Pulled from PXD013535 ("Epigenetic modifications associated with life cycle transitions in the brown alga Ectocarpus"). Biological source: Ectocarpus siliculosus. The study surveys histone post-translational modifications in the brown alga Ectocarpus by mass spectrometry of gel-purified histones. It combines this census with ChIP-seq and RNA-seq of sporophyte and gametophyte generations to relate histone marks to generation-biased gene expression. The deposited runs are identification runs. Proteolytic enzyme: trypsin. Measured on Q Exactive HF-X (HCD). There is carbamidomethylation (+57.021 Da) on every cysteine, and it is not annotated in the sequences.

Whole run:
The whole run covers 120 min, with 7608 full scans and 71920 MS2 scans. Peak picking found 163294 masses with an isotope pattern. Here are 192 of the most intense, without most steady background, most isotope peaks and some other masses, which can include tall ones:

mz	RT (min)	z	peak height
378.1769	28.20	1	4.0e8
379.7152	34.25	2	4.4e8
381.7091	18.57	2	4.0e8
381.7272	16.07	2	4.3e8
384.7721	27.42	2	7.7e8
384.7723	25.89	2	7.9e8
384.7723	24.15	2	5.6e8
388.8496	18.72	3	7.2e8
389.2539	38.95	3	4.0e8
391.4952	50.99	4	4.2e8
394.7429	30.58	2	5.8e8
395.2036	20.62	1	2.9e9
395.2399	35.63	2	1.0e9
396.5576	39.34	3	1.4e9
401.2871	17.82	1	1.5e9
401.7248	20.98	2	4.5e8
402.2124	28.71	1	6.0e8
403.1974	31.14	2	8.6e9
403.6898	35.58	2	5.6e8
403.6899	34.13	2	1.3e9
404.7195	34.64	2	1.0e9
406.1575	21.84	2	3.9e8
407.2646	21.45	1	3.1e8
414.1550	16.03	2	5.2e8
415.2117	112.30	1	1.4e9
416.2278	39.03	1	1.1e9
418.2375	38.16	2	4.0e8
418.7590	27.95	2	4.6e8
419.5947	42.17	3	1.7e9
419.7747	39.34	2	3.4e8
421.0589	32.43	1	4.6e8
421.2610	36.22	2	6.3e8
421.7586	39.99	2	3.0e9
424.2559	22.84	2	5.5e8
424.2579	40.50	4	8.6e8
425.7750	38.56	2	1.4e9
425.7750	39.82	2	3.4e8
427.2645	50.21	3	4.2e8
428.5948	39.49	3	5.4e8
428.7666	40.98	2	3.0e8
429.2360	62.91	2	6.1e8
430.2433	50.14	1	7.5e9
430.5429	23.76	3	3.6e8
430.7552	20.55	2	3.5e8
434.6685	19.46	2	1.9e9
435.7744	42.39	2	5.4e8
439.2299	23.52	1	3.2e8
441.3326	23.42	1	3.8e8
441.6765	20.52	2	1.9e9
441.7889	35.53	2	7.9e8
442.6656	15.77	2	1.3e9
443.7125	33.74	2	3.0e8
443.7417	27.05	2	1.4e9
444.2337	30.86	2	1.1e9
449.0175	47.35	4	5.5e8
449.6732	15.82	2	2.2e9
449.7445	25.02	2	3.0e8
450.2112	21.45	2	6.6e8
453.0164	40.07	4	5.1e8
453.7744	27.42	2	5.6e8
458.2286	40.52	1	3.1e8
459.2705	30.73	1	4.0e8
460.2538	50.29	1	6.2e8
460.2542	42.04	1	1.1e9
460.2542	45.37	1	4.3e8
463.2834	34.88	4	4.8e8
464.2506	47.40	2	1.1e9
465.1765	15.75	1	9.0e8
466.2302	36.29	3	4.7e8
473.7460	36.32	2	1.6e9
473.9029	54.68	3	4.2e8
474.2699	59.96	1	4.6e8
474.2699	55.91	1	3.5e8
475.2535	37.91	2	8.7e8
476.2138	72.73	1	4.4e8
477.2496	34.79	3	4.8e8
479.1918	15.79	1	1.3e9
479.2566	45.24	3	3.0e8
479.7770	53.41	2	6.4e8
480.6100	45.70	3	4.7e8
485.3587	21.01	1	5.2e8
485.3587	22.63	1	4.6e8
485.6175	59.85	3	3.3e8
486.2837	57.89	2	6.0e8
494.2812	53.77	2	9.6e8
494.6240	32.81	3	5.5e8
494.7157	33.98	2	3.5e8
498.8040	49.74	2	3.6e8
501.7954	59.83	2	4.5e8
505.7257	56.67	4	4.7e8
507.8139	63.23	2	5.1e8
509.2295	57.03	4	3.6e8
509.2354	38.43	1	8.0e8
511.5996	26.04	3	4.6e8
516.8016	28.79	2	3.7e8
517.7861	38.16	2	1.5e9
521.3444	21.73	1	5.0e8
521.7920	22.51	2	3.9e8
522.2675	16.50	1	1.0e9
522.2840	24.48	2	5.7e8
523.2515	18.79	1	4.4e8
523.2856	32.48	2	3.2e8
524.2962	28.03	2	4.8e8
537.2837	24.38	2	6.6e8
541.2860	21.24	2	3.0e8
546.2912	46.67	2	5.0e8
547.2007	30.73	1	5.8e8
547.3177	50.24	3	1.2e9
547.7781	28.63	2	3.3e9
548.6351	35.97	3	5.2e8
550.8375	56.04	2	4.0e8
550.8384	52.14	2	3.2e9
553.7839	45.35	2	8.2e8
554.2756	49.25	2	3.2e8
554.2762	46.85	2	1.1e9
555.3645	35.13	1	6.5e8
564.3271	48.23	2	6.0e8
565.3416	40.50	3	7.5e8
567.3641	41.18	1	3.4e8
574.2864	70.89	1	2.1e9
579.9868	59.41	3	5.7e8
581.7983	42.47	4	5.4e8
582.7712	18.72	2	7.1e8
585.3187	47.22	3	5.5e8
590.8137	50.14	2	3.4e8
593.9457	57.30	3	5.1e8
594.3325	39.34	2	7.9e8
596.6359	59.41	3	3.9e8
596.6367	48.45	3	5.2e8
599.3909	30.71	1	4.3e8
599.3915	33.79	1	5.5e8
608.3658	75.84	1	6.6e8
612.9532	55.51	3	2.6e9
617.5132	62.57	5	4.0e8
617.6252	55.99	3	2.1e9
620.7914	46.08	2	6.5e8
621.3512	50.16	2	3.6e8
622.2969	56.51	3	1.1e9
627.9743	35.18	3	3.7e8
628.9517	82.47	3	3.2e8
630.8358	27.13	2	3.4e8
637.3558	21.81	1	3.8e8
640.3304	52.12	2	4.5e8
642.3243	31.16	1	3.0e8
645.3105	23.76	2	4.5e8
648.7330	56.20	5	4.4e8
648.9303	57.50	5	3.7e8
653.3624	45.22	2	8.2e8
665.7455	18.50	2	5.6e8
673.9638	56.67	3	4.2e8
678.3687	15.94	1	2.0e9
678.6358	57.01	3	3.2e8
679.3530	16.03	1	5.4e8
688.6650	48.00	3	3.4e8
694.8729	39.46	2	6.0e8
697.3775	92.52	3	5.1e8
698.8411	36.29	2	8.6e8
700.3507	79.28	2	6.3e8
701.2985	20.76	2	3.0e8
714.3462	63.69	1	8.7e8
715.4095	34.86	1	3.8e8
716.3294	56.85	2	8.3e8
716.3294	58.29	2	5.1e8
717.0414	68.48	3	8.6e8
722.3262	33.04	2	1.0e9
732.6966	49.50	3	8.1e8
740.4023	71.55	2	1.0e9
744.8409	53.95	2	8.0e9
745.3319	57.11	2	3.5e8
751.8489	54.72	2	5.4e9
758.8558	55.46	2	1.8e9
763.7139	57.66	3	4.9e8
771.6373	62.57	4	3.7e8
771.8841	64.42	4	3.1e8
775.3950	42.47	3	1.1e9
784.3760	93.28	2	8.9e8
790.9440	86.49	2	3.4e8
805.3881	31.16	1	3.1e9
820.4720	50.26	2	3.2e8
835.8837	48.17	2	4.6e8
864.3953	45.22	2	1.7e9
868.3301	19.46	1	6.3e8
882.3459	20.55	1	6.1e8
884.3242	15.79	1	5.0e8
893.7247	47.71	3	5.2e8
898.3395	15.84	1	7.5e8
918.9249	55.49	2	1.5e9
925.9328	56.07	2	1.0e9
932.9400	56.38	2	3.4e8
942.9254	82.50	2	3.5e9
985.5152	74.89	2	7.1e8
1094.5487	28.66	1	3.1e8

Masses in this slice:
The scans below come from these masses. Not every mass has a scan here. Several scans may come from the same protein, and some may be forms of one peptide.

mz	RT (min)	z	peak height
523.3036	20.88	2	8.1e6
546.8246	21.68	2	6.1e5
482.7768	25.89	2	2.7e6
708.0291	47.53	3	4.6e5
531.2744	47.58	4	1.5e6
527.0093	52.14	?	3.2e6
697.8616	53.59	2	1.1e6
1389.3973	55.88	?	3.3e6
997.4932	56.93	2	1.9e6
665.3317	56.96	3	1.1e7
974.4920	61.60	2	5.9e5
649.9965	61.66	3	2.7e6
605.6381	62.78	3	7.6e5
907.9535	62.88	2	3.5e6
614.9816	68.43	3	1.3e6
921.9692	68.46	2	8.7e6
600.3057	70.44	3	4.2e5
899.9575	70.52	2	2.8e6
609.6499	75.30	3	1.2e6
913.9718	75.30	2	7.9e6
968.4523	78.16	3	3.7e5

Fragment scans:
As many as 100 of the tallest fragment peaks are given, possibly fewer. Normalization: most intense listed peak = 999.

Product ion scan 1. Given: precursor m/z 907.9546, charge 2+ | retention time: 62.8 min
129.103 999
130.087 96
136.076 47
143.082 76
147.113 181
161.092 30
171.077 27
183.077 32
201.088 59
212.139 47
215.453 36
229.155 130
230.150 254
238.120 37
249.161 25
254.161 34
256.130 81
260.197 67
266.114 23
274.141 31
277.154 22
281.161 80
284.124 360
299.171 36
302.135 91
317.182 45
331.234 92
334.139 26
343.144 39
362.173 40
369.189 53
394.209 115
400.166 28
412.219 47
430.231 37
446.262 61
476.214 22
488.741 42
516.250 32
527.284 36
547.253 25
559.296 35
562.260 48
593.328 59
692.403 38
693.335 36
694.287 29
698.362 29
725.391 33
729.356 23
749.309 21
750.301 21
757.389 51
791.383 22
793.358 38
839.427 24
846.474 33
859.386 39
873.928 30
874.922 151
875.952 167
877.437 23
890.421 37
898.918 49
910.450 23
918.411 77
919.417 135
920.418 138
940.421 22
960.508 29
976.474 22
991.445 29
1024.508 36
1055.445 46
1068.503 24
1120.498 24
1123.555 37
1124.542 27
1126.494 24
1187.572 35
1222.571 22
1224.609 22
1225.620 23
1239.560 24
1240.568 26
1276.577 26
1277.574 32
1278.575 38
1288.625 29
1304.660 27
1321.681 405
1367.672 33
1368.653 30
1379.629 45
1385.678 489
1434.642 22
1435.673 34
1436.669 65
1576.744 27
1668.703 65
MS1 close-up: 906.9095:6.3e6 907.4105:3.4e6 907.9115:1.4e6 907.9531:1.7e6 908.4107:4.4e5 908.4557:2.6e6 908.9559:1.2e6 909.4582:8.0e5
Marked peaks: 129.10 [y1-H2O]; 130.09 [y1-NH3]; 136.08 [immonium Y]; 147.11 [y1]; 183.08 [b2-H2O]; 201.09 [b2]; 260.20 [y2]; 274.14 [a3]; 284.12 [b3-H2O]; 299.17 [int. STK-H2O]; 302.14 [b3]; 317.18 [int. STK]; 331.23 [y3]; 334.14 [int. FDA]; 362.17 [int. PTY]; 412.22 [b4-H2O]; 430.23 [b4]; 446.26 [y4]; 476.21 [int. PTYN]; 488.74 [b9²⁺]; 527.28 [b5]; 547.25 [int. PTYNA]; 562.26 [b10²⁺]; 593.33 [y5]; 692.40 [y6]; 693.34 [y12²⁺]; 694.29 [int. PTYNAM[Oxidation]]; 725.39 [y13-CH4SO²⁺]; 757.39 [y13²⁺]; 791.38 [b7]; 839.43 [y7]; 846.47 [y8-CH4SO]; 875.95 [p-CH4SO²⁺]; 976.47 [b9]; 1024.51 [y9]; 1187.57 [y10]; 1222.57 [b11]; 1288.63 [y11]; 1321.68 [y12-CH4SO]; 1367.67 [y12-H2O]; 1368.65 [y12-NH3]; 1385.68 [y12]
First choice: [Acetyl]-ASTKPTYNAM[Oxidation]VFDAIK (very high, 99%)

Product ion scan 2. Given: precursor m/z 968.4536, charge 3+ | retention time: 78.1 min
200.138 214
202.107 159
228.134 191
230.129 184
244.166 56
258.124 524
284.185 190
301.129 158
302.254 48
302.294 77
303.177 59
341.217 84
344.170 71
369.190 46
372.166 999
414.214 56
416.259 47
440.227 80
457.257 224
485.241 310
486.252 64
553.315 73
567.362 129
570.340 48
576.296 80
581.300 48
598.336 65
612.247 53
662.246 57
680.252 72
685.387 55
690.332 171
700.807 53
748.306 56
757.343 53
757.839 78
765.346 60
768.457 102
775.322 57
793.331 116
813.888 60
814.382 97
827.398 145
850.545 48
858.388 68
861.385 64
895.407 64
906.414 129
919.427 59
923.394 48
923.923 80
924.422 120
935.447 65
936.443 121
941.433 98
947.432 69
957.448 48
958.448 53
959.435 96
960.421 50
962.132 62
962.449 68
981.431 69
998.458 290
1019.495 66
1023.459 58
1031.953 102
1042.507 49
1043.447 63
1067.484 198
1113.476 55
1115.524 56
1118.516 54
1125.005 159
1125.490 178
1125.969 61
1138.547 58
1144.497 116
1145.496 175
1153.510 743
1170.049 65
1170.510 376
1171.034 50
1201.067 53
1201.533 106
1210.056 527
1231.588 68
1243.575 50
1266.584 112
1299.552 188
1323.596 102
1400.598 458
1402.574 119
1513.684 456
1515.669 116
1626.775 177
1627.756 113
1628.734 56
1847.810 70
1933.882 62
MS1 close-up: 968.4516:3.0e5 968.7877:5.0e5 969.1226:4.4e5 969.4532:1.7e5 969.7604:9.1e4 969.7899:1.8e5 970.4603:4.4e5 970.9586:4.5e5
Marked peaks: 200.14 [int. NI-CO]; 228.13 [int. NI]; 230.13 [a2]; 258.12 [b2]; 301.13 [int. WN]; 303.18 [y2]; 341.22 [int. NIL]; 344.17 [a3]; 372.17 [b3]; 414.21 [int. WNI]; 416.26 [y3]; 457.26 [a4]; 485.24 [b4]; 570.34 [a5]; 576.30 [y4]; 581.30 [b5-NH3]; 598.34 [b5]; 690.33 [y5]; 700.81 [y12²⁺]; 757.34 [y13²⁺]; 757.84 [y13²⁺+i]; 813.89 [y14²⁺]; 827.40 [y6]; 895.41 [y15²⁺]; 923.92 [y16²⁺]; 924.42 [y7-NH3]; 941.43 [y7]; 958.45 [y17-H2O²⁺]; 962.45 [p-H2O³⁺]; 981.43 [y8-NH3]; 998.46 [y8]; 1023.46 [y18-NH3²⁺]; 1031.95 [y18²⁺]; 1067.48 [y19²⁺]; 1113.48 [y9]; 1125.01 [y20²⁺]; 1144.50 [y21-H2O²⁺]; 1153.51 [y21²⁺]; 1170.51 [y10]; 1201.07 [y22-H2O²⁺]; 1201.53 [y22-NH3²⁺]; 1210.06 [y22²⁺]; 1266.58 [y23²⁺]; 1299.55 [y11]; 1323.60 [y24²⁺]; 1400.60 [y12]; 1513.68 [y13]; 1626.78 [y14]; 1933.88 [y17]
First choice: AWNILGDAESGYILTEGDGNHNCLQR (very high, 99%)

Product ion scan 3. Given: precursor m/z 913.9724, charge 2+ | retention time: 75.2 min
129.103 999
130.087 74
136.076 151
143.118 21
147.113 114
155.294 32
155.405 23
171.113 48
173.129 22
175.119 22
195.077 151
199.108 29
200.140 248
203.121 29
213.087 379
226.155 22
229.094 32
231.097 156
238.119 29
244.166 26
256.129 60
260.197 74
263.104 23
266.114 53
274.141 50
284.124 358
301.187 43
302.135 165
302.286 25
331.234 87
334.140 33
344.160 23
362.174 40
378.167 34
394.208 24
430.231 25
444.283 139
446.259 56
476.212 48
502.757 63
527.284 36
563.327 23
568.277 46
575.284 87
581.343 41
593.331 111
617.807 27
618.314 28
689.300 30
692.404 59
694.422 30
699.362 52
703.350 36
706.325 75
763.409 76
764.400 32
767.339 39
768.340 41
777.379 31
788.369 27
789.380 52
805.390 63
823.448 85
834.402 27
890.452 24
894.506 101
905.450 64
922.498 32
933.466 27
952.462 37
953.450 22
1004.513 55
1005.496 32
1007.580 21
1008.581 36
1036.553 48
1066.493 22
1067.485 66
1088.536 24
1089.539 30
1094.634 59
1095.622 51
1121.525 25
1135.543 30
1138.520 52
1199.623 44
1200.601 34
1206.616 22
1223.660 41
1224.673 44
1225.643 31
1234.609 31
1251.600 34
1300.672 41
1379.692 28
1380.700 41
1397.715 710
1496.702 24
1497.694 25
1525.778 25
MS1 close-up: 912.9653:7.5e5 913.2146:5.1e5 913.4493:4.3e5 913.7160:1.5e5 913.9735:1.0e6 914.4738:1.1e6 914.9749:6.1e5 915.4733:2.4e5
Marked peaks: 129.10 [y1-H2O]; 130.09 [y1-NH3]; 136.08 [immonium Y]; 147.11 [y1]; 171.11 [int. PT-CO]; 199.11 [int. PT]; 200.14 [int. AK]; 213.09 [b2-H2O]; 226.16 [int. KP]; 231.10 [b2]; 260.20 [y2]; 263.10 [int. FD]; 274.14 [a3]; 284.12 [b3-H2O]; 301.19 [int. TAK]; 302.14 [b3]; 331.23 [y3]; 334.14 [int. FDA]; 344.16 [int. PTY-H2O]; 362.17 [int. PTY]; 430.23 [b4]; 446.26 [y4]; 476.21 [int. PTYN]; 502.76 [b9²⁺]; 527.28 [b5]; 568.28 [b10²⁺]; 575.28 [int. PTYNV]; 593.33 [y5]; 617.81 [b11²⁺]; 618.31 [b11²⁺+i]; 692.40 [y6]; 699.36 [y12²⁺]; 706.33 [int. PTYNVM]; 763.41 [y13²⁺]; 823.45 [y7]; 905.45 [b8]; 922.50 [y8]; 1004.51 [b9]; 1036.55 [y9]; 1135.54 [b10]; 1199.62 [y10]; 1206.62 [a11]; 1234.61 [b11]; 1300.67 [y11]; 1379.69 [y12-H2O]; 1380.70 [y12-NH3]; 1397.72 [y12]; 1496.70 [b13]; 1497.69 [b13+i]
First choice: [Acetyl]-STAKPTYNVMVFDAIK (very high, 99%)

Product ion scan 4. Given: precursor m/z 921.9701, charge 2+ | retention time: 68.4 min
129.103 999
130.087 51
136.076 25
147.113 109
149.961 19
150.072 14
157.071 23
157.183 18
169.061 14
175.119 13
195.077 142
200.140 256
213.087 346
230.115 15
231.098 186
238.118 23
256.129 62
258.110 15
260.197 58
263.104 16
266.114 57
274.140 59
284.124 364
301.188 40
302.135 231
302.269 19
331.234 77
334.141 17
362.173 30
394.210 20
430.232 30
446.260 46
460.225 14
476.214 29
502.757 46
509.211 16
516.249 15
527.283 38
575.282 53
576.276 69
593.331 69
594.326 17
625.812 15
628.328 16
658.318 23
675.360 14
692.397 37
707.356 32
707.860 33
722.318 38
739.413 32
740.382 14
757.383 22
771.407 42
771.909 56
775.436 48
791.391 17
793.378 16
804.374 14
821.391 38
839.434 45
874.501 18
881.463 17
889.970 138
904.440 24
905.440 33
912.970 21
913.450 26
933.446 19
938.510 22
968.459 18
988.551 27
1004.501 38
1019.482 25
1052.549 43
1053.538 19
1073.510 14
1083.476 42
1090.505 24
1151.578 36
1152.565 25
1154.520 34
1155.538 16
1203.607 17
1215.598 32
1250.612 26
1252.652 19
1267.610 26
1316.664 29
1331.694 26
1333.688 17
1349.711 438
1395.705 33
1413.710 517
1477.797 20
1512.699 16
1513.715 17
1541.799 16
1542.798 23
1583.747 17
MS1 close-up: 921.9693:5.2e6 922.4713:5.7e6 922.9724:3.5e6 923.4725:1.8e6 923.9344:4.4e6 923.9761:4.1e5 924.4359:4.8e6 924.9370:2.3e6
Relative to scan 3, the neutral mass is about 16.00 Da heavier. Recurring here: that scan's b9, b9²⁺, y1, y2, y3, y4, y5 and y6. Moved by the same mass, divided by the ion's charge: scan 3's b10²⁺ to 576.28, b11 to 1250.61, b11²⁺ to 625.81, b13 to 1512.70, y7 to 839.43.
Marked peaks: 129.10 [y1-H2O]; 130.09 [y1-NH3]; 136.08 [immonium Y]; 147.11 [y1]; 200.14 [int. AK]; 213.09 [b2-H2O]; 231.10 [b2]; 260.20 [y2]; 263.10 [int. FD]; 274.14 [a3]; 284.12 [b3-H2O]; 301.19 [int. TAK]; 302.14 [b3]; 331.23 [y3]; 334.14 [int. FDA]; 362.17 [int. PTY]; 430.23 [b4]; 446.26 [y4]; 460.23 [int. NVM[Oxidation]V]; 476.21 [int. PTYN]; 502.76 [b9²⁺]; 509.21 [int. M[Oxidation]VFD]; 527.28 [b5]; 575.28 [int. PTYNV]; 576.28 [b10²⁺]; 593.33 [y5]; 625.81 [b11²⁺]; 628.33 [b6]; 675.36 [y12-CH4SO²⁺]; 692.40 [y6]; 707.36 [y12²⁺]; 707.86 [y12²⁺+i]; 722.32 [int. PTYNVM[Oxidation]]; 739.41 [y13-CH4SO²⁺]; 771.41 [y13²⁺]; 771.91 [y13²⁺+i]; 775.44 [y7-CH4SO]; 791.39 [b7]; 839.43 [y7]; 874.50 [y8-CH4SO]; 889.97 [p-CH4SO²⁺]; 905.44 [b8]; 912.97 [p-H2O²⁺]; 913.45 [p-NH3²⁺]; 938.51 [y8]; 988.55 [y9-CH4SO]; 1004.50 [b9]; 1052.55 [y9]; 1215.60 [y10]; 1250.61 [b11]; 1252.65 [y11-CH4SO]; 1316.66 [y11]; 1333.69 [b12-CH4SO]; 1349.71 [y12-CH4SO]; 1395.71 [y12-H2O]; 1413.71 [y12]; 1512.70 [b13]; 1513.72 [b13+i]; 1541.80 [y13]; 1542.80 [y13+i]; 1583.75 [b14]
First choice: [Acetyl]-STAKPTYNVM[Oxidation]VFDAIK (very high, 99%)

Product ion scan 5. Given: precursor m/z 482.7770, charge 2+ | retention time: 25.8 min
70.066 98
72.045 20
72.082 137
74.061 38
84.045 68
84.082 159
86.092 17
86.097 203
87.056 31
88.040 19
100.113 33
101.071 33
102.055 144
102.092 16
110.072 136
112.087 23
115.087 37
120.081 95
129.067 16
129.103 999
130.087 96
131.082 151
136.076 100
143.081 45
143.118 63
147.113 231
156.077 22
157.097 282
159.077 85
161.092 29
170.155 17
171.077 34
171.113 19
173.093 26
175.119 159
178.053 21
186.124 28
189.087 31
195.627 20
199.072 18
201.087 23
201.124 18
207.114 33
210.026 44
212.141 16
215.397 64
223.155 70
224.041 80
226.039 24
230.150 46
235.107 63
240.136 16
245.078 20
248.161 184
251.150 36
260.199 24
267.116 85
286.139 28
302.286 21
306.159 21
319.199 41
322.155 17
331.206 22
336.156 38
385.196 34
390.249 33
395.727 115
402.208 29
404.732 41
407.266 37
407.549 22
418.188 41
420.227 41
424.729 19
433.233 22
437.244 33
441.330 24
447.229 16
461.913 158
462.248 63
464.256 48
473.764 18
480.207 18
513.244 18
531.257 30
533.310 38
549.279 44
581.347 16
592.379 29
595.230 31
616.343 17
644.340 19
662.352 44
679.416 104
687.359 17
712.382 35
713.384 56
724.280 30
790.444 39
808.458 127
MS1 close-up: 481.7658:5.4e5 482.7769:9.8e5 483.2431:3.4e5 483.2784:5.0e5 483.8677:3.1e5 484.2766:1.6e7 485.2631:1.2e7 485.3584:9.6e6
Marked peaks: 72.08 [immonium V]; 84.05 [immonium E-H2O]; 84.08 [immonium K-NH3]; 86.10 [immonium L/I]; 102.06 [immonium E]; 120.08 [immonium F]; 129.10 [a2]; 130.09 [y1-NH3]; 147.11 [y1]; 157.10 [b2]; 186.12 [int. GK]; 260.20 [y2]; 286.14 [b3]; 331.21 [y6-H2O²⁺]; 395.73 [y7-H2O²⁺]; 404.73 [y7²⁺]; 407.27 [y3]; 420.23 [int. SGKF]; 592.38 [y5]; 679.42 [y6]; 790.44 [y7-H2O]; 808.46 [y7]
First choice: GVESGKFIK (very high, 98%)

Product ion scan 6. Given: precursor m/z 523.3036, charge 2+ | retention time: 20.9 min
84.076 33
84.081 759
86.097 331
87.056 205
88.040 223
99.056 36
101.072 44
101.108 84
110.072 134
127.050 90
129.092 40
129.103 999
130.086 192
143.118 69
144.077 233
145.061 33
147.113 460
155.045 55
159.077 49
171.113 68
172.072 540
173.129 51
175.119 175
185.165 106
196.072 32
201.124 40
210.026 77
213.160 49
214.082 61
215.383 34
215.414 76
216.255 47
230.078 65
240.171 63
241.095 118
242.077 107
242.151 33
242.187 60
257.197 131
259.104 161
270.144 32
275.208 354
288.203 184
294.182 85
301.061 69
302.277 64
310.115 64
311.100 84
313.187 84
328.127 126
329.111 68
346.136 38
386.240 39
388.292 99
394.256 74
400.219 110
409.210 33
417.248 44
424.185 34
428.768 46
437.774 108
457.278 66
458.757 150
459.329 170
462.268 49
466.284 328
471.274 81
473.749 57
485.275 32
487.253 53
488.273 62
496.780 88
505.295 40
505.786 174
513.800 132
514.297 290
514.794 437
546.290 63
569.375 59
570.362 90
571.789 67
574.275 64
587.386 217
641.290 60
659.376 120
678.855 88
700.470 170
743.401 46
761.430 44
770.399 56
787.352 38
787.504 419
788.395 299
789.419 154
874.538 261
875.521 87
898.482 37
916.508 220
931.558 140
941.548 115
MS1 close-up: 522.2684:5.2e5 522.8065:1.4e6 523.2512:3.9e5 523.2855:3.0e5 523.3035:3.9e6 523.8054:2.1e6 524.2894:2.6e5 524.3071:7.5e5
Marked peaks: 84.08 [immonium K-NH3]; 86.10 [immonium L/I]; 87.06 [a1]; 101.07 [immonium Q]; 101.11 [immonium K]; 127.05 [int. GS-H2O]; 129.10 [y1-H2O]; 130.09 [y1-NH3]; 144.08 [a2]; 145.06 [int. GS]; 147.11 [y1]; 155.05 [b2-NH3]; 172.07 [b2]; 173.13 [int. SI-CO]; 201.12 [int. SI]; 241.10 [b3-H2O]; 242.08 [b3-NH3]; 242.15 [int. IQ]; 242.19 [int. IK]; 257.20 [y2-H2O]; 259.10 [b3]; 275.21 [y2]; 313.19 [int. IQA]; 328.13 [b4-H2O]; 329.11 [b4-NH3]; 346.14 [b4]; 388.29 [y3]; 394.26 [y7²⁺]; 400.22 [int. SIQA]; 428.77 [y8-H2O²⁺]; 437.77 [y8²⁺]; 457.28 [y9-H2O²⁺]; 459.33 [y4]; 466.28 [y9²⁺]; 514.30 [p-H2O²⁺]; 514.79 [p-NH3²⁺]; 570.36 [y5-NH3]; 587.39 [y5]; 641.29 [b7-NH3]; 700.47 [y6]; 787.50 [y7]; 874.54 [y8]; 931.56 [y9]
First choice: NGSSIQAIKK (very high, 99%)

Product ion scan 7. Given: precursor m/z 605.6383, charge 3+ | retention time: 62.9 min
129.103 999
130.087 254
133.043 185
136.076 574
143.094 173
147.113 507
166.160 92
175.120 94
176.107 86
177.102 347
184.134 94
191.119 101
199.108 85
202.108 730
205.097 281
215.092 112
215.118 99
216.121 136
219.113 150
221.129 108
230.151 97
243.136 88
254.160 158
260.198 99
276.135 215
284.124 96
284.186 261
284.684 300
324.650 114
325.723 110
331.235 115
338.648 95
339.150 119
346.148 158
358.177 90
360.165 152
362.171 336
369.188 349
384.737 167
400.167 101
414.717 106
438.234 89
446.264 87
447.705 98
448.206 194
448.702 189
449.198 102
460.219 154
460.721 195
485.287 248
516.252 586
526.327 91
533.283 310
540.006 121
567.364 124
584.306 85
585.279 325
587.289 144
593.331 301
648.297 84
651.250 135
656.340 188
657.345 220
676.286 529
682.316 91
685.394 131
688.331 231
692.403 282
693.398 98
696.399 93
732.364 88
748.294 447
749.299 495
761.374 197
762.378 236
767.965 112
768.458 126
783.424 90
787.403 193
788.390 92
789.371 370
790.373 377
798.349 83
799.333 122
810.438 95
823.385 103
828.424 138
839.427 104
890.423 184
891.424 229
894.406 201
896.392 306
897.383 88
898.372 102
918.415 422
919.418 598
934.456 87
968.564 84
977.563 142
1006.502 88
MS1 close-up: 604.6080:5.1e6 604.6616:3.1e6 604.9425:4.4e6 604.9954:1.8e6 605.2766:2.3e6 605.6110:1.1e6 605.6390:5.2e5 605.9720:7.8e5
Same neutral mass as scan 1, at another charge and at about the same time. Shared peaks include scan 1's y1, y2, y3, y4, y5, y6 and y7.
Marked peaks: 129.10 [y1-H2O]; 130.09 [y1-NH3]; 136.08 [immonium Y]; 147.11 [y1]; 215.12 [y4-NH3²⁺]; 260.20 [y2]; 284.12 [b3-H2O]; 331.24 [y3]; 446.26 [y4]; 584.31 [p-CH4SO³⁺]; 585.28 [y10-H2O²⁺]; 593.33 [y5]; 692.40 [y6]; 839.43 [y7]; 1006.50 [y9-H2O]
First choice: [Acetyl]-ASTKPTYNAM[Oxidation]VFDAIK (high, 90%)
Likely interfering peptide: GFAFVSYYQK, 2+, precursor 605.30. Ions: 205.10 [b2]; 276.14 [b3]; 438.23 [y3]; 688.33 [y5]; 787.40 [y6]

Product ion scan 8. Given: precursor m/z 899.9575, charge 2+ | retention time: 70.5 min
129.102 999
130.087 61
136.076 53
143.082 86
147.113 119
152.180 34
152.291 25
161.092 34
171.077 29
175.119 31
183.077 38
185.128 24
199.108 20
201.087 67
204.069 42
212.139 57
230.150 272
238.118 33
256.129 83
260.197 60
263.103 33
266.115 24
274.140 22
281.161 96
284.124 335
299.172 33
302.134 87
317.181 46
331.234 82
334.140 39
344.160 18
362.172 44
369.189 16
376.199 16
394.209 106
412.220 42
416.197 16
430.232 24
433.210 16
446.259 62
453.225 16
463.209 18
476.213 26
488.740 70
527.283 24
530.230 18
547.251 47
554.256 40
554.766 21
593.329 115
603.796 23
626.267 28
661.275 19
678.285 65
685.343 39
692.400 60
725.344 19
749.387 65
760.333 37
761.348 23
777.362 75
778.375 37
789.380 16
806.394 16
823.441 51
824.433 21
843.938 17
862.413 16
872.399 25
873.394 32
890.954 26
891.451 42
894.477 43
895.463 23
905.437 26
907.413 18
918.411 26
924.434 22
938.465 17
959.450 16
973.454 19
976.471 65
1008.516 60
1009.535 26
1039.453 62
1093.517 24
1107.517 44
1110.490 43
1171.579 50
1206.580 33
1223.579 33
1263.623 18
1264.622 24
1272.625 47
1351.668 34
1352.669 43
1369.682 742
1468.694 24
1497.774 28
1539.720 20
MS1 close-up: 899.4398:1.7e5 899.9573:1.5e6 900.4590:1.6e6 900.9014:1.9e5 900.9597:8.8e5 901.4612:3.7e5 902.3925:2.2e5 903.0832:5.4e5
Against scan 7, the neutral mass is about 15.99 Da lighter. The peaks in common include scan 7's y1, y2, y3, y4, y5 and y6. Shifted by that mass: that scan's y7 to 823.44.
Marked peaks: 129.10 [y1-H2O]; 130.09 [y1-NH3]; 136.08 [immonium Y]; 147.11 [y1]; 183.08 [b2-H2O]; 185.13 [int. AI]; 199.11 [int. PT]; 201.09 [b2]; 212.14 [int. TK-H2O]; 230.15 [int. TK]; 260.20 [y2]; 263.10 [int. FD]; 274.14 [a3]; 284.12 [b3-H2O]; 299.17 [int. STK-H2O]; 302.13 [b3]; 317.18 [int. STK]; 331.23 [y3]; 334.14 [int. FDA]; 344.16 [int. PTY-H2O]; 362.17 [int. PTY]; 412.22 [b4-H2O]; 416.20 [int. NAMV]; 430.23 [b4]; 433.21 [int. VFDA]; 446.26 [y4]; 453.23 [b8²⁺]; 476.21 [int. PTYN]; 488.74 [b9²⁺]; 527.28 [b5]; 547.25 [int. PTYNA]; 554.26 [b10²⁺]; 593.33 [y5]; 603.80 [b11²⁺]; 685.34 [y12²⁺]; 692.40 [y6]; 749.39 [y13²⁺]; 761.35 [b14-H2O²⁺]; 823.44 [y7]; 890.95 [p-H2O²⁺]; 891.45 [p-NH3²⁺]; 894.48 [y8]; 905.44 [b8]; 959.45 [b9-NH3]; 976.47 [b9]; 1008.52 [y9]; 1107.52 [b10]; 1171.58 [y10]; 1206.58 [b11]; 1272.63 [y11]; 1351.67 [y12-H2O]; 1352.67 [y12-NH3]; 1369.68 [y12]; 1468.69 [b13]; 1497.77 [y13]; 1539.72 [b14]
First choice: [Acetyl]-ASTKPTYNAMVFDAIK (very high, 99%)

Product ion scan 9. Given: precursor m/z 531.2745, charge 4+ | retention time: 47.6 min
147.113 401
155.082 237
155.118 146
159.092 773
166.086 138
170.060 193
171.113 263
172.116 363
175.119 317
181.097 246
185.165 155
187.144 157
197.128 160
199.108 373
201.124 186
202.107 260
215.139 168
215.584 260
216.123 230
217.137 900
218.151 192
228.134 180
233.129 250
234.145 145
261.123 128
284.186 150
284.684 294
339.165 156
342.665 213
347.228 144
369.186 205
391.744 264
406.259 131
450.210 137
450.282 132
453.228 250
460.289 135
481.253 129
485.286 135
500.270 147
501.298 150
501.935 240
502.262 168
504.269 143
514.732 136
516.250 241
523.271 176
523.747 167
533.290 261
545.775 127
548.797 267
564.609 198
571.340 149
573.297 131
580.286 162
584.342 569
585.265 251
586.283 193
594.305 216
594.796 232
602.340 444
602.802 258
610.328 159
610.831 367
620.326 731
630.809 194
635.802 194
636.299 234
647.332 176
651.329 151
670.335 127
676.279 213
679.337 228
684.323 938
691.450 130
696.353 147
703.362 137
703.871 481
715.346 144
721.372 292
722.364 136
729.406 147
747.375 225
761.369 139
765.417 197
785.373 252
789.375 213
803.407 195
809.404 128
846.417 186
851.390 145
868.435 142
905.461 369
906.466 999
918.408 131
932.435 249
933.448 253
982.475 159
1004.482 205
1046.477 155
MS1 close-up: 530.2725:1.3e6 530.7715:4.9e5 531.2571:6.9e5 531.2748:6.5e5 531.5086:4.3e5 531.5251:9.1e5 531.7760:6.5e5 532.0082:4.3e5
Marked peaks: 175.12 [y1]; 199.11 [b2-NH3]; 342.67 [y5²⁺]; 450.21 [y3]; 453.23 [y11³⁺]; 501.30 [b5]; 514.73 [y8-H2O²⁺]; 523.27 [y4-CH4SO]; 523.75 [y8²⁺]; 580.29 [y9²⁺]; 584.34 [b6-H2O]; 602.34 [b6]; 620.33 [y5-CH4SO]; 630.81 [y10²⁺]; 670.34 [y11-H2O²⁺]; 679.34 [y11²⁺]; 684.32 [y5]; 721.37 [y6-CH4SO]; 765.42 [b7]; 785.37 [y6]; 868.44 [y7-CH4SO]; 932.44 [y7]; 1046.48 [y8]
First choice: KSITATYPTLNFTPHQM[Oxidation]R (very high, 99%)

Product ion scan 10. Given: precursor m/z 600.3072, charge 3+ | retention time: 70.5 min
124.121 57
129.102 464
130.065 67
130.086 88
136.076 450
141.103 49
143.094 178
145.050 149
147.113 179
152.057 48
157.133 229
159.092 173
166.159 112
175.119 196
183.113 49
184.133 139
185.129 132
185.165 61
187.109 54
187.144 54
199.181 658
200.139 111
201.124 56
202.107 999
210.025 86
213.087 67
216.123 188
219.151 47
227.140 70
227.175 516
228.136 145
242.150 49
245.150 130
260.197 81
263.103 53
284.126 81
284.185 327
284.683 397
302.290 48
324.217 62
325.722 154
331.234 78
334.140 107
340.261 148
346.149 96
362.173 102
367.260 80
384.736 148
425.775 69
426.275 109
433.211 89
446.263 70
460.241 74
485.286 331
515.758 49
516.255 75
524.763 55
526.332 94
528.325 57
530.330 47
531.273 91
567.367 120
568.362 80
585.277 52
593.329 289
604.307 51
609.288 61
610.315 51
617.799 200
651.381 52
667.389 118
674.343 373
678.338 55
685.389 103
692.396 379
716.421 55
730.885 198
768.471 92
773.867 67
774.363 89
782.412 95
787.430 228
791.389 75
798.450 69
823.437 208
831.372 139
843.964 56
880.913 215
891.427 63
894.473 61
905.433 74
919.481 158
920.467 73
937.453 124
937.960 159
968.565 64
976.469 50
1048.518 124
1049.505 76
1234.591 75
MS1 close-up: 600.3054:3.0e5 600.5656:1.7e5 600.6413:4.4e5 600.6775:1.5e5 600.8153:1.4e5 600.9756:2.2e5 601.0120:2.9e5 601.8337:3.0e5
The same neutral mass as scan 8, in a different charge state and at about the same time. Recurring here: that scan's y1, y2, y3, y4, y5, y6, y7 and y8.
Marked peaks: 129.10 [y1-H2O]; 130.09 [y1-NH3]; 136.08 [immonium Y]; 147.11 [y1]; 260.20 [y2]; 284.13 [b3-H2O]; 331.23 [y3]; 446.26 [y4]; 593.33 [y5]; 610.32 [b6-H2O]; 692.40 [y6]; 774.36 [b7-NH3]; 791.39 [b7]; 823.44 [y7]; 894.47 [y8]; 905.43 [b8]; 976.47 [b9]
First choice: [Acetyl]-ASTKPTYNAMVFDAIK (very high, 99%)
Likely interfering peptide: LLLILWEHDHEIIR, 3+, precursor 600.68. Ions: 175.12 [y1]; 227.18 [b2]; 340.26 [b3]; 530.33 [y4]; 667.39 [y5]; 782.41 [y6]; 1048.52 [y8]; 1234.59 [y9]

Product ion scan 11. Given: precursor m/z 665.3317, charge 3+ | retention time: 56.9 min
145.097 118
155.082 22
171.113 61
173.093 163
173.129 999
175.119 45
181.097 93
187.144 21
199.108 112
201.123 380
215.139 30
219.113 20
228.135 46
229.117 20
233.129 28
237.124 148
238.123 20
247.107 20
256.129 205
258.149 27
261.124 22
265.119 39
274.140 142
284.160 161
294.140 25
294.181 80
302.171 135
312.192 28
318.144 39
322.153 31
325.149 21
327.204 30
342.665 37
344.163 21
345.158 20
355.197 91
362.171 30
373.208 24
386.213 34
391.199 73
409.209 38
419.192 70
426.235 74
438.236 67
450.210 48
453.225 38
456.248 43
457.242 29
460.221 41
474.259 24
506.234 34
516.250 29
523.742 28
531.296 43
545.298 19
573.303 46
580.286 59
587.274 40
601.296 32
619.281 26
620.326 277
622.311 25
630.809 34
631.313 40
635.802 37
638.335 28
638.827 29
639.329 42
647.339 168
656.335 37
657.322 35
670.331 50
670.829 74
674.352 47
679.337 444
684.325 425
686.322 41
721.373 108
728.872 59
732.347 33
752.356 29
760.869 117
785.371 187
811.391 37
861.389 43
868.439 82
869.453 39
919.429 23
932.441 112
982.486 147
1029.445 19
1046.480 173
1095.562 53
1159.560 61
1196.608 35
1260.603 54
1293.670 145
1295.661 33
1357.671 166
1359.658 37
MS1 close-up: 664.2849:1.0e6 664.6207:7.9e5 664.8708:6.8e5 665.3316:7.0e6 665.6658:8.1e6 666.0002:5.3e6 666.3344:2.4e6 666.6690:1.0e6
Compared with scan 9, the neutral mass is about 128.10 Da lighter. Recurring here: scan 9's y5²⁺, y6, y7, y8, y8²⁺, y9²⁺, y10²⁺ and y11²⁺. Moved by the same mass: scan 9's b5 to 373.21 (b4 here).
Marked peaks: 145.10 [int. TA-CO]; 155.08 [int. TA-H2O]; 171.11 [int. PT-CO]; 173.09 [int. TA]; 173.13 [a2]; 175.12 [y1]; 181.10 [int. PT-H2O]; 187.14 [int. IT-CO]; 199.11 [int. PT]; 201.12 [b2]; 215.14 [int. IT]; 228.14 [int. LN]; 233.13 [int. YP-CO]; 237.12 [int. TY-CO]; 247.11 [int. TY-H2O]; 256.13 [int. TAT-H2O]; 261.12 [int. YP]; 265.12 [int. TY]; 274.14 [int. TAT]; 284.16 [b3-H2O]; 294.14 [y4²⁺]; 294.18 [int. PTL-H2O]; 302.17 [b3]; 312.19 [int. PTL]; 322.15 [y2]; 342.67 [y5²⁺]; 355.20 [b4-H2O]; 362.17 [int. TYP]; 373.21 [b4]; 386.21 [y3-CH4SO]; 426.24 [int. PTLN]; 450.21 [y3]; 456.25 [b5-H2O]; 460.22 [int. NFTP]; 474.26 [b5]; 523.74 [y8²⁺]; 573.30 [int. PTLNF]; 580.29 [y9²⁺]; 587.27 [y4]; 620.33 [y5-CH4SO]; 630.81 [y10²⁺]; 631.31 [y10²⁺+i]; 647.34 [y11-CH4SO²⁺]; 670.33 [y11-H2O²⁺]; 670.83 [y11-NH3²⁺]; 674.35 [int. PTLNFT]; 679.34 [y11²⁺]; 684.33 [y5]; 721.37 [y6-CH4SO]; 728.87 [y12-CH4SO²⁺]; 752.36 [y12-NH3²⁺]; 760.87 [y12²⁺]; 785.37 [y6]; 811.39 [y13²⁺]; 868.44 [y7-CH4SO]; 932.44 [y7]; 982.49 [y8-CH4SO]; 1029.45 [y8-NH3]; 1046.48 [y8]; 1095.56 [y9-CH4SO]; 1159.56 [y9]; 1196.61 [y10-CH4SO]; 1260.60 [y10]; 1293.67 [y11-CH4SO]; 1357.67 [y11]
First choice: SITATYPTLNFTPHQM[Oxidation]R (very high, 99%)

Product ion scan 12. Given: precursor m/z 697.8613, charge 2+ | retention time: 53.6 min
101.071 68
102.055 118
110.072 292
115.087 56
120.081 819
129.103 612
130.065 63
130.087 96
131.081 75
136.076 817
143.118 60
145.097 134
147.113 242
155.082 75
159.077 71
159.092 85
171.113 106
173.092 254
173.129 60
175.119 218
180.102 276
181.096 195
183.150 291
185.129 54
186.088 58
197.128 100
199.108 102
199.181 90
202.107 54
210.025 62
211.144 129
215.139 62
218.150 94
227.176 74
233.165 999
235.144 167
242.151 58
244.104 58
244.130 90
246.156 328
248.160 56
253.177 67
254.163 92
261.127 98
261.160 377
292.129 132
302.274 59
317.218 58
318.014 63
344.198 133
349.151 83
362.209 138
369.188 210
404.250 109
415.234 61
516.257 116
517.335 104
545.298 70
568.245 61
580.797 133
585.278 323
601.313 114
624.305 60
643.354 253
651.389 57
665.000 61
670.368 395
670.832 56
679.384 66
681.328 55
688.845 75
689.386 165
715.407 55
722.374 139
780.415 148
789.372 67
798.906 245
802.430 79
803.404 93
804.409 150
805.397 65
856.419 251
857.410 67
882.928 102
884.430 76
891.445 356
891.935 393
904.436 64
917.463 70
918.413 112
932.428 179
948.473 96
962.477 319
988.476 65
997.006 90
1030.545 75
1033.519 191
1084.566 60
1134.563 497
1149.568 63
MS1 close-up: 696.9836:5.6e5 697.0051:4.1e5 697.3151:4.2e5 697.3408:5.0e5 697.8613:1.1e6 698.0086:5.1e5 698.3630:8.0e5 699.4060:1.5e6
Marked peaks: 120.08 [immonium F]; 129.10 [y1-H2O]; 130.09 [y1-NH3]; 147.11 [y1]; 233.17 [a2]; 244.13 [int. TAA]; 261.16 [b2]; 317.22 [y3]; 344.20 [b3-H2O]; 362.21 [b3]; 404.25 [y4]; 415.23 [b4-H2O]; 517.34 [y5]; 689.39 [y7]; 804.41 [y8]; 891.45 [y9]; 962.48 [y10]; 1033.52 [y11]; 1134.56 [y12]
First choice: FITAASDGDLSAVK (very high, 99%)

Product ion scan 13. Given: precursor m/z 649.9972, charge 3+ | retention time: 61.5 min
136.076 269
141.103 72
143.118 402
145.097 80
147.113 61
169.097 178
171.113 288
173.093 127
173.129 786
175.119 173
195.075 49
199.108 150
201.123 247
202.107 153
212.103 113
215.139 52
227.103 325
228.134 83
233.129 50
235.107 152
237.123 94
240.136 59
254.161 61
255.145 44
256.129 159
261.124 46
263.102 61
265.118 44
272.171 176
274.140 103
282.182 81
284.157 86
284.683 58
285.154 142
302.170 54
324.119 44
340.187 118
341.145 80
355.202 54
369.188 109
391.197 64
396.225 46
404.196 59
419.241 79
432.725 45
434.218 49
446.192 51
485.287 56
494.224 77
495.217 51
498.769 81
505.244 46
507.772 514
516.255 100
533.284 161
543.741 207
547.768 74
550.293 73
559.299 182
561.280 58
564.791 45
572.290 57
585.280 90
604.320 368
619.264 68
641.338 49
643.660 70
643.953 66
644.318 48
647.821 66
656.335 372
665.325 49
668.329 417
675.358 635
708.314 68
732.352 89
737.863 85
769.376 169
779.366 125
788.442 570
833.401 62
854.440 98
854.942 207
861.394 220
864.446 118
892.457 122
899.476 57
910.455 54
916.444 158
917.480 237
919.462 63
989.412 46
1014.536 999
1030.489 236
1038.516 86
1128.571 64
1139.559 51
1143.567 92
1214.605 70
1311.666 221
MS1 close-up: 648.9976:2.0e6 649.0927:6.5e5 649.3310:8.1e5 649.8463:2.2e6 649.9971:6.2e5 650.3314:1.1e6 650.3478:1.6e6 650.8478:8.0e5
Marked peaks: 136.08 [immonium Y]; 173.13 [a2]; 175.12 [y1]; 201.12 [b2]; 256.13 [int. TAT-H2O]; 274.14 [int. TAT]; 282.18 [int. PAL]; 284.16 [b3-H2O]; 302.17 [b3]; 355.20 [b4-H2O]; 396.23 [int. PALN]; 434.22 [y3]; 572.29 [y9²⁺]; 644.32 [p-NH3³⁺]; 647.82 [y11-NH3²⁺]; 656.34 [y11²⁺]; 668.33 [y5]; 737.86 [y12²⁺]; 769.38 [y6]; 916.44 [y7]; 1030.49 [y8]; 1143.57 [y9]; 1214.61 [y10]; 1311.67 [y11]
First choice: SITATYPALNFTPHQMR (very high, 99%)

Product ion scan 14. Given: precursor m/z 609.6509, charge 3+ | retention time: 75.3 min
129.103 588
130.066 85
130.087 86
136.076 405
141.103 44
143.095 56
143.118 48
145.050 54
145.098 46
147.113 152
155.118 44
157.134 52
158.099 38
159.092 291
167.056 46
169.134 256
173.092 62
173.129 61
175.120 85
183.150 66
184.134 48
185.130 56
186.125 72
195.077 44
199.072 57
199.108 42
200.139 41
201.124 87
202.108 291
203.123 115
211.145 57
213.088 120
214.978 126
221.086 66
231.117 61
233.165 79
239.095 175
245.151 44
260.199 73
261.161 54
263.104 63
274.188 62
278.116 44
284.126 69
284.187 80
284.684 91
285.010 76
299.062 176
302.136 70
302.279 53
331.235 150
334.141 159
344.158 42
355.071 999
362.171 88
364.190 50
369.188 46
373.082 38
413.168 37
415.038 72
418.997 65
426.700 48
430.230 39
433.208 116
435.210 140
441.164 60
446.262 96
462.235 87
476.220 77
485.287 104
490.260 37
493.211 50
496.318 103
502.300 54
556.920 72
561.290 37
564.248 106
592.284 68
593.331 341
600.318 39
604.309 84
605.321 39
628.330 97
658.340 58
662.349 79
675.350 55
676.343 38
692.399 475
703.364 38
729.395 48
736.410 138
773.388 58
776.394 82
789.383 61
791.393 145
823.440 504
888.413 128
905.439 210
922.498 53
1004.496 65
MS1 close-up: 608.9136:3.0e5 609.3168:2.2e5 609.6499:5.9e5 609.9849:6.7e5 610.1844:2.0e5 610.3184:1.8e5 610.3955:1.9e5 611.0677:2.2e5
Same neutral mass as scan 3, in a different charge state and at about the same time. Shared peaks include scan 3's y1, y2, y3, y4, y5, y6, y7 and y8.
Marked peaks: 129.10 [y1-H2O]; 130.09 [y1-NH3]; 136.08 [immonium Y]; 147.11 [y1]; 213.09 [b2-H2O]; 260.20 [y2]; 284.13 [b3-H2O]; 302.14 [b3]; 331.24 [y3]; 334.14 [int. FDA]; 344.16 [int. PTY-H2O]; 362.17 [int. PTY]; 430.23 [b4]; 433.21 [int. VFDA]; 446.26 [y4]; 493.21 [int. MVFD]; 593.33 [y5]; 600.32 [y10²⁺]; 628.33 [b6]; 692.40 [y6]; 773.39 [b7-H2O]; 791.39 [b7]; 823.44 [y7]; 888.41 [b8-NH3]; 905.44 [b8]; 922.50 [y8]; 1004.50 [b9]
First choice: [Acetyl]-STAKPTYNVMVFDAIK (very high, 99%)

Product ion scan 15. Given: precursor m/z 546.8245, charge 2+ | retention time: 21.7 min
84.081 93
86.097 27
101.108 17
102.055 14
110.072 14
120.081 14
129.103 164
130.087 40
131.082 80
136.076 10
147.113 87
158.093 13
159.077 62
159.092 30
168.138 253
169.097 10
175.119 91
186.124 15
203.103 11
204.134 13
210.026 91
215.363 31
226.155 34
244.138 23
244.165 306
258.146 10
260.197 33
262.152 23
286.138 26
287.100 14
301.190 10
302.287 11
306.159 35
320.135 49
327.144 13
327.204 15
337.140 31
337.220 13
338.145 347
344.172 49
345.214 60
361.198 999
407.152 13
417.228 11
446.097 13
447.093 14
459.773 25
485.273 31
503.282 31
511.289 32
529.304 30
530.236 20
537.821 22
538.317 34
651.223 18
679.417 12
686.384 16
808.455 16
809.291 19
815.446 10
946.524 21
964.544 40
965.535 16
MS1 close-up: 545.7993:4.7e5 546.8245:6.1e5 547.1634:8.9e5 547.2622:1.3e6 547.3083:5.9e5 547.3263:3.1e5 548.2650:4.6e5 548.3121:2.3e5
Against scan 5, this peptide measures about 128.09 Da heavier. Recurring here: scan 5's y1, y2, y6 and y7.
Marked peaks: 84.08 [immonium K-NH3]; 86.10 [immonium L/I]; 101.11 [a1]; 102.06 [immonium E]; 120.08 [immonium F]; 129.10 [y1-H2O]; 130.09 [y1-NH3]; 147.11 [y1]; 169.10 [b2-NH3]; 186.12 [b2]; 260.20 [y2]; 417.23 [b8²⁺]; 537.82 [p-H2O²⁺]; 538.32 [p-NH3²⁺]; 679.42 [y6]; 686.38 [b7]; 808.46 [y7]; 815.45 [b8-H2O]; 946.52 [b9]; 964.54 [y9]
First choice: KGVESGKFIK (high, 90%)

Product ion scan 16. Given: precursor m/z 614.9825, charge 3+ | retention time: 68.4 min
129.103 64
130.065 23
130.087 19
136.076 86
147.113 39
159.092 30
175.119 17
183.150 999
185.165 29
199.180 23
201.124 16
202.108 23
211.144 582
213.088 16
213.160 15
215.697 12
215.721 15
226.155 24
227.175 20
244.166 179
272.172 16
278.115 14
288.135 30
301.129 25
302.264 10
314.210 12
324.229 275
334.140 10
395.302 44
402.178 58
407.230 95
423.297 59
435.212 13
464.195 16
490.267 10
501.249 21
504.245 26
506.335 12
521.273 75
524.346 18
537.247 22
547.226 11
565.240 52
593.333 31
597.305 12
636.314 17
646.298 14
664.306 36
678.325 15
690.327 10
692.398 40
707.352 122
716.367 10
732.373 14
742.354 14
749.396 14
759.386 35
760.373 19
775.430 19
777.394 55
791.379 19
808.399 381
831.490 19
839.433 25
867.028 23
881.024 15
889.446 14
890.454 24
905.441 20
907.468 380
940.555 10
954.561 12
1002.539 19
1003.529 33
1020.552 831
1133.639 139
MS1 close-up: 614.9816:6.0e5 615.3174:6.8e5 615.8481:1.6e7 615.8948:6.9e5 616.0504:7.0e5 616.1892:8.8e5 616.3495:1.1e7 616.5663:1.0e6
The same neutral mass as scan 4, in a different charge state and at about the same time. The peaks in common include scan 4's b7, b8, y1, y5, y6, y7 and y12²⁺.
Marked peaks: 129.10 [y1-H2O]; 130.09 [y1-NH3]; 136.08 [immonium Y]; 147.11 [y1]; 213.09 [b2-H2O]; 314.21 [y3-NH3]; 593.33 [y5]; 690.33 [b12-H2O²⁺]; 692.40 [y6]; 707.35 [y12²⁺]; 775.43 [y7-CH4SO]; 791.38 [b7]; 839.43 [y7]; 905.44 [b8]
First choice: [Acetyl]-STAKPTYNVM[Oxidation]VFDAIK (high, 90%)

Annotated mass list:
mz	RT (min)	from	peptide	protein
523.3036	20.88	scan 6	NGSSIQAIKK	Histone H1 (D7G189)
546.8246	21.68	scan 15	KGVESGKFIK	a variant or close relative of Histone H1 (D7G189)
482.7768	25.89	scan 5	GVESGKFIK	a variant or close relative of Histone H1 (D7G189)
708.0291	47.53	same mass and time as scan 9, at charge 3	KSITATYPTLNFTPHQM[Oxidation]R	Histone H1 (D7G189)
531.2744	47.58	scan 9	KSITATYPTLNFTPHQM[Oxidation]R	Histone H1 (D7G189)
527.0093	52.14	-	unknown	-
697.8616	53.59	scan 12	FITAASDGDLSAVK	Ankyrin repeat protein (D7FMW2)
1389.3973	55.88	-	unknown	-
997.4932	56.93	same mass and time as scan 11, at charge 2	SITATYPTLNFTPHQM[Oxidation]R	Histone H1 (D7G189)
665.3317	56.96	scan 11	SITATYPTLNFTPHQM[Oxidation]R	Histone H1 (D7G189)
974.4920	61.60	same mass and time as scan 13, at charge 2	SITATYPALNFTPHQMR	a variant or close relative of Histone H1 (D7G189)
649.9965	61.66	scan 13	SITATYPALNFTPHQMR	a variant or close relative of Histone H1 (D7G189)
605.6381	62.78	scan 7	[Acetyl]-ASTKPTYNAM[Oxidation]VFDAIK	a variant or close relative of Histone H1 (D7G189)
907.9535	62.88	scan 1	[Acetyl]-ASTKPTYNAM[Oxidation]VFDAIK	a variant or close relative of Histone H1 (D7G189)
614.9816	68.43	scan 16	[Acetyl]-STAKPTYNVM[Oxidation]VFDAIK	Histone H1 (D7G189)
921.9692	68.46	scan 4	[Acetyl]-STAKPTYNVM[Oxidation]VFDAIK	Histone H1 (D7G189)
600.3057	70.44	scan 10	[Acetyl]-ASTKPTYNAMVFDAIK	a variant or close relative of Histone H1 (D7G189)
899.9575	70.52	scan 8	[Acetyl]-ASTKPTYNAMVFDAIK	a variant or close relative of Histone H1 (D7G189)
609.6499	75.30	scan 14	[Acetyl]-STAKPTYNVMVFDAIK	Histone H1 (D7G189)
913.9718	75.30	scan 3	[Acetyl]-STAKPTYNVMVFDAIK	Histone H1 (D7G189)
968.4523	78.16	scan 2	AWNILGDAESGYILTEGDGNHNCLQR	Ankyrin repeat protein (D7FMW2)

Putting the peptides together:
- Scans 1, 3, 4, 5, 6, 7, 8, 9, 10, 11, 13, 14, 15 and 16: 8 peptides of Histone H1 (Esi_0442_0012, D7G189) or of its close relatives.
- Scans 2 and 12: 2 peptides of Ankyrin repeat protein (Esi_0171_0041, D7FMW2). These scans cover residues 110-135 and 172-185 of its 857 residues.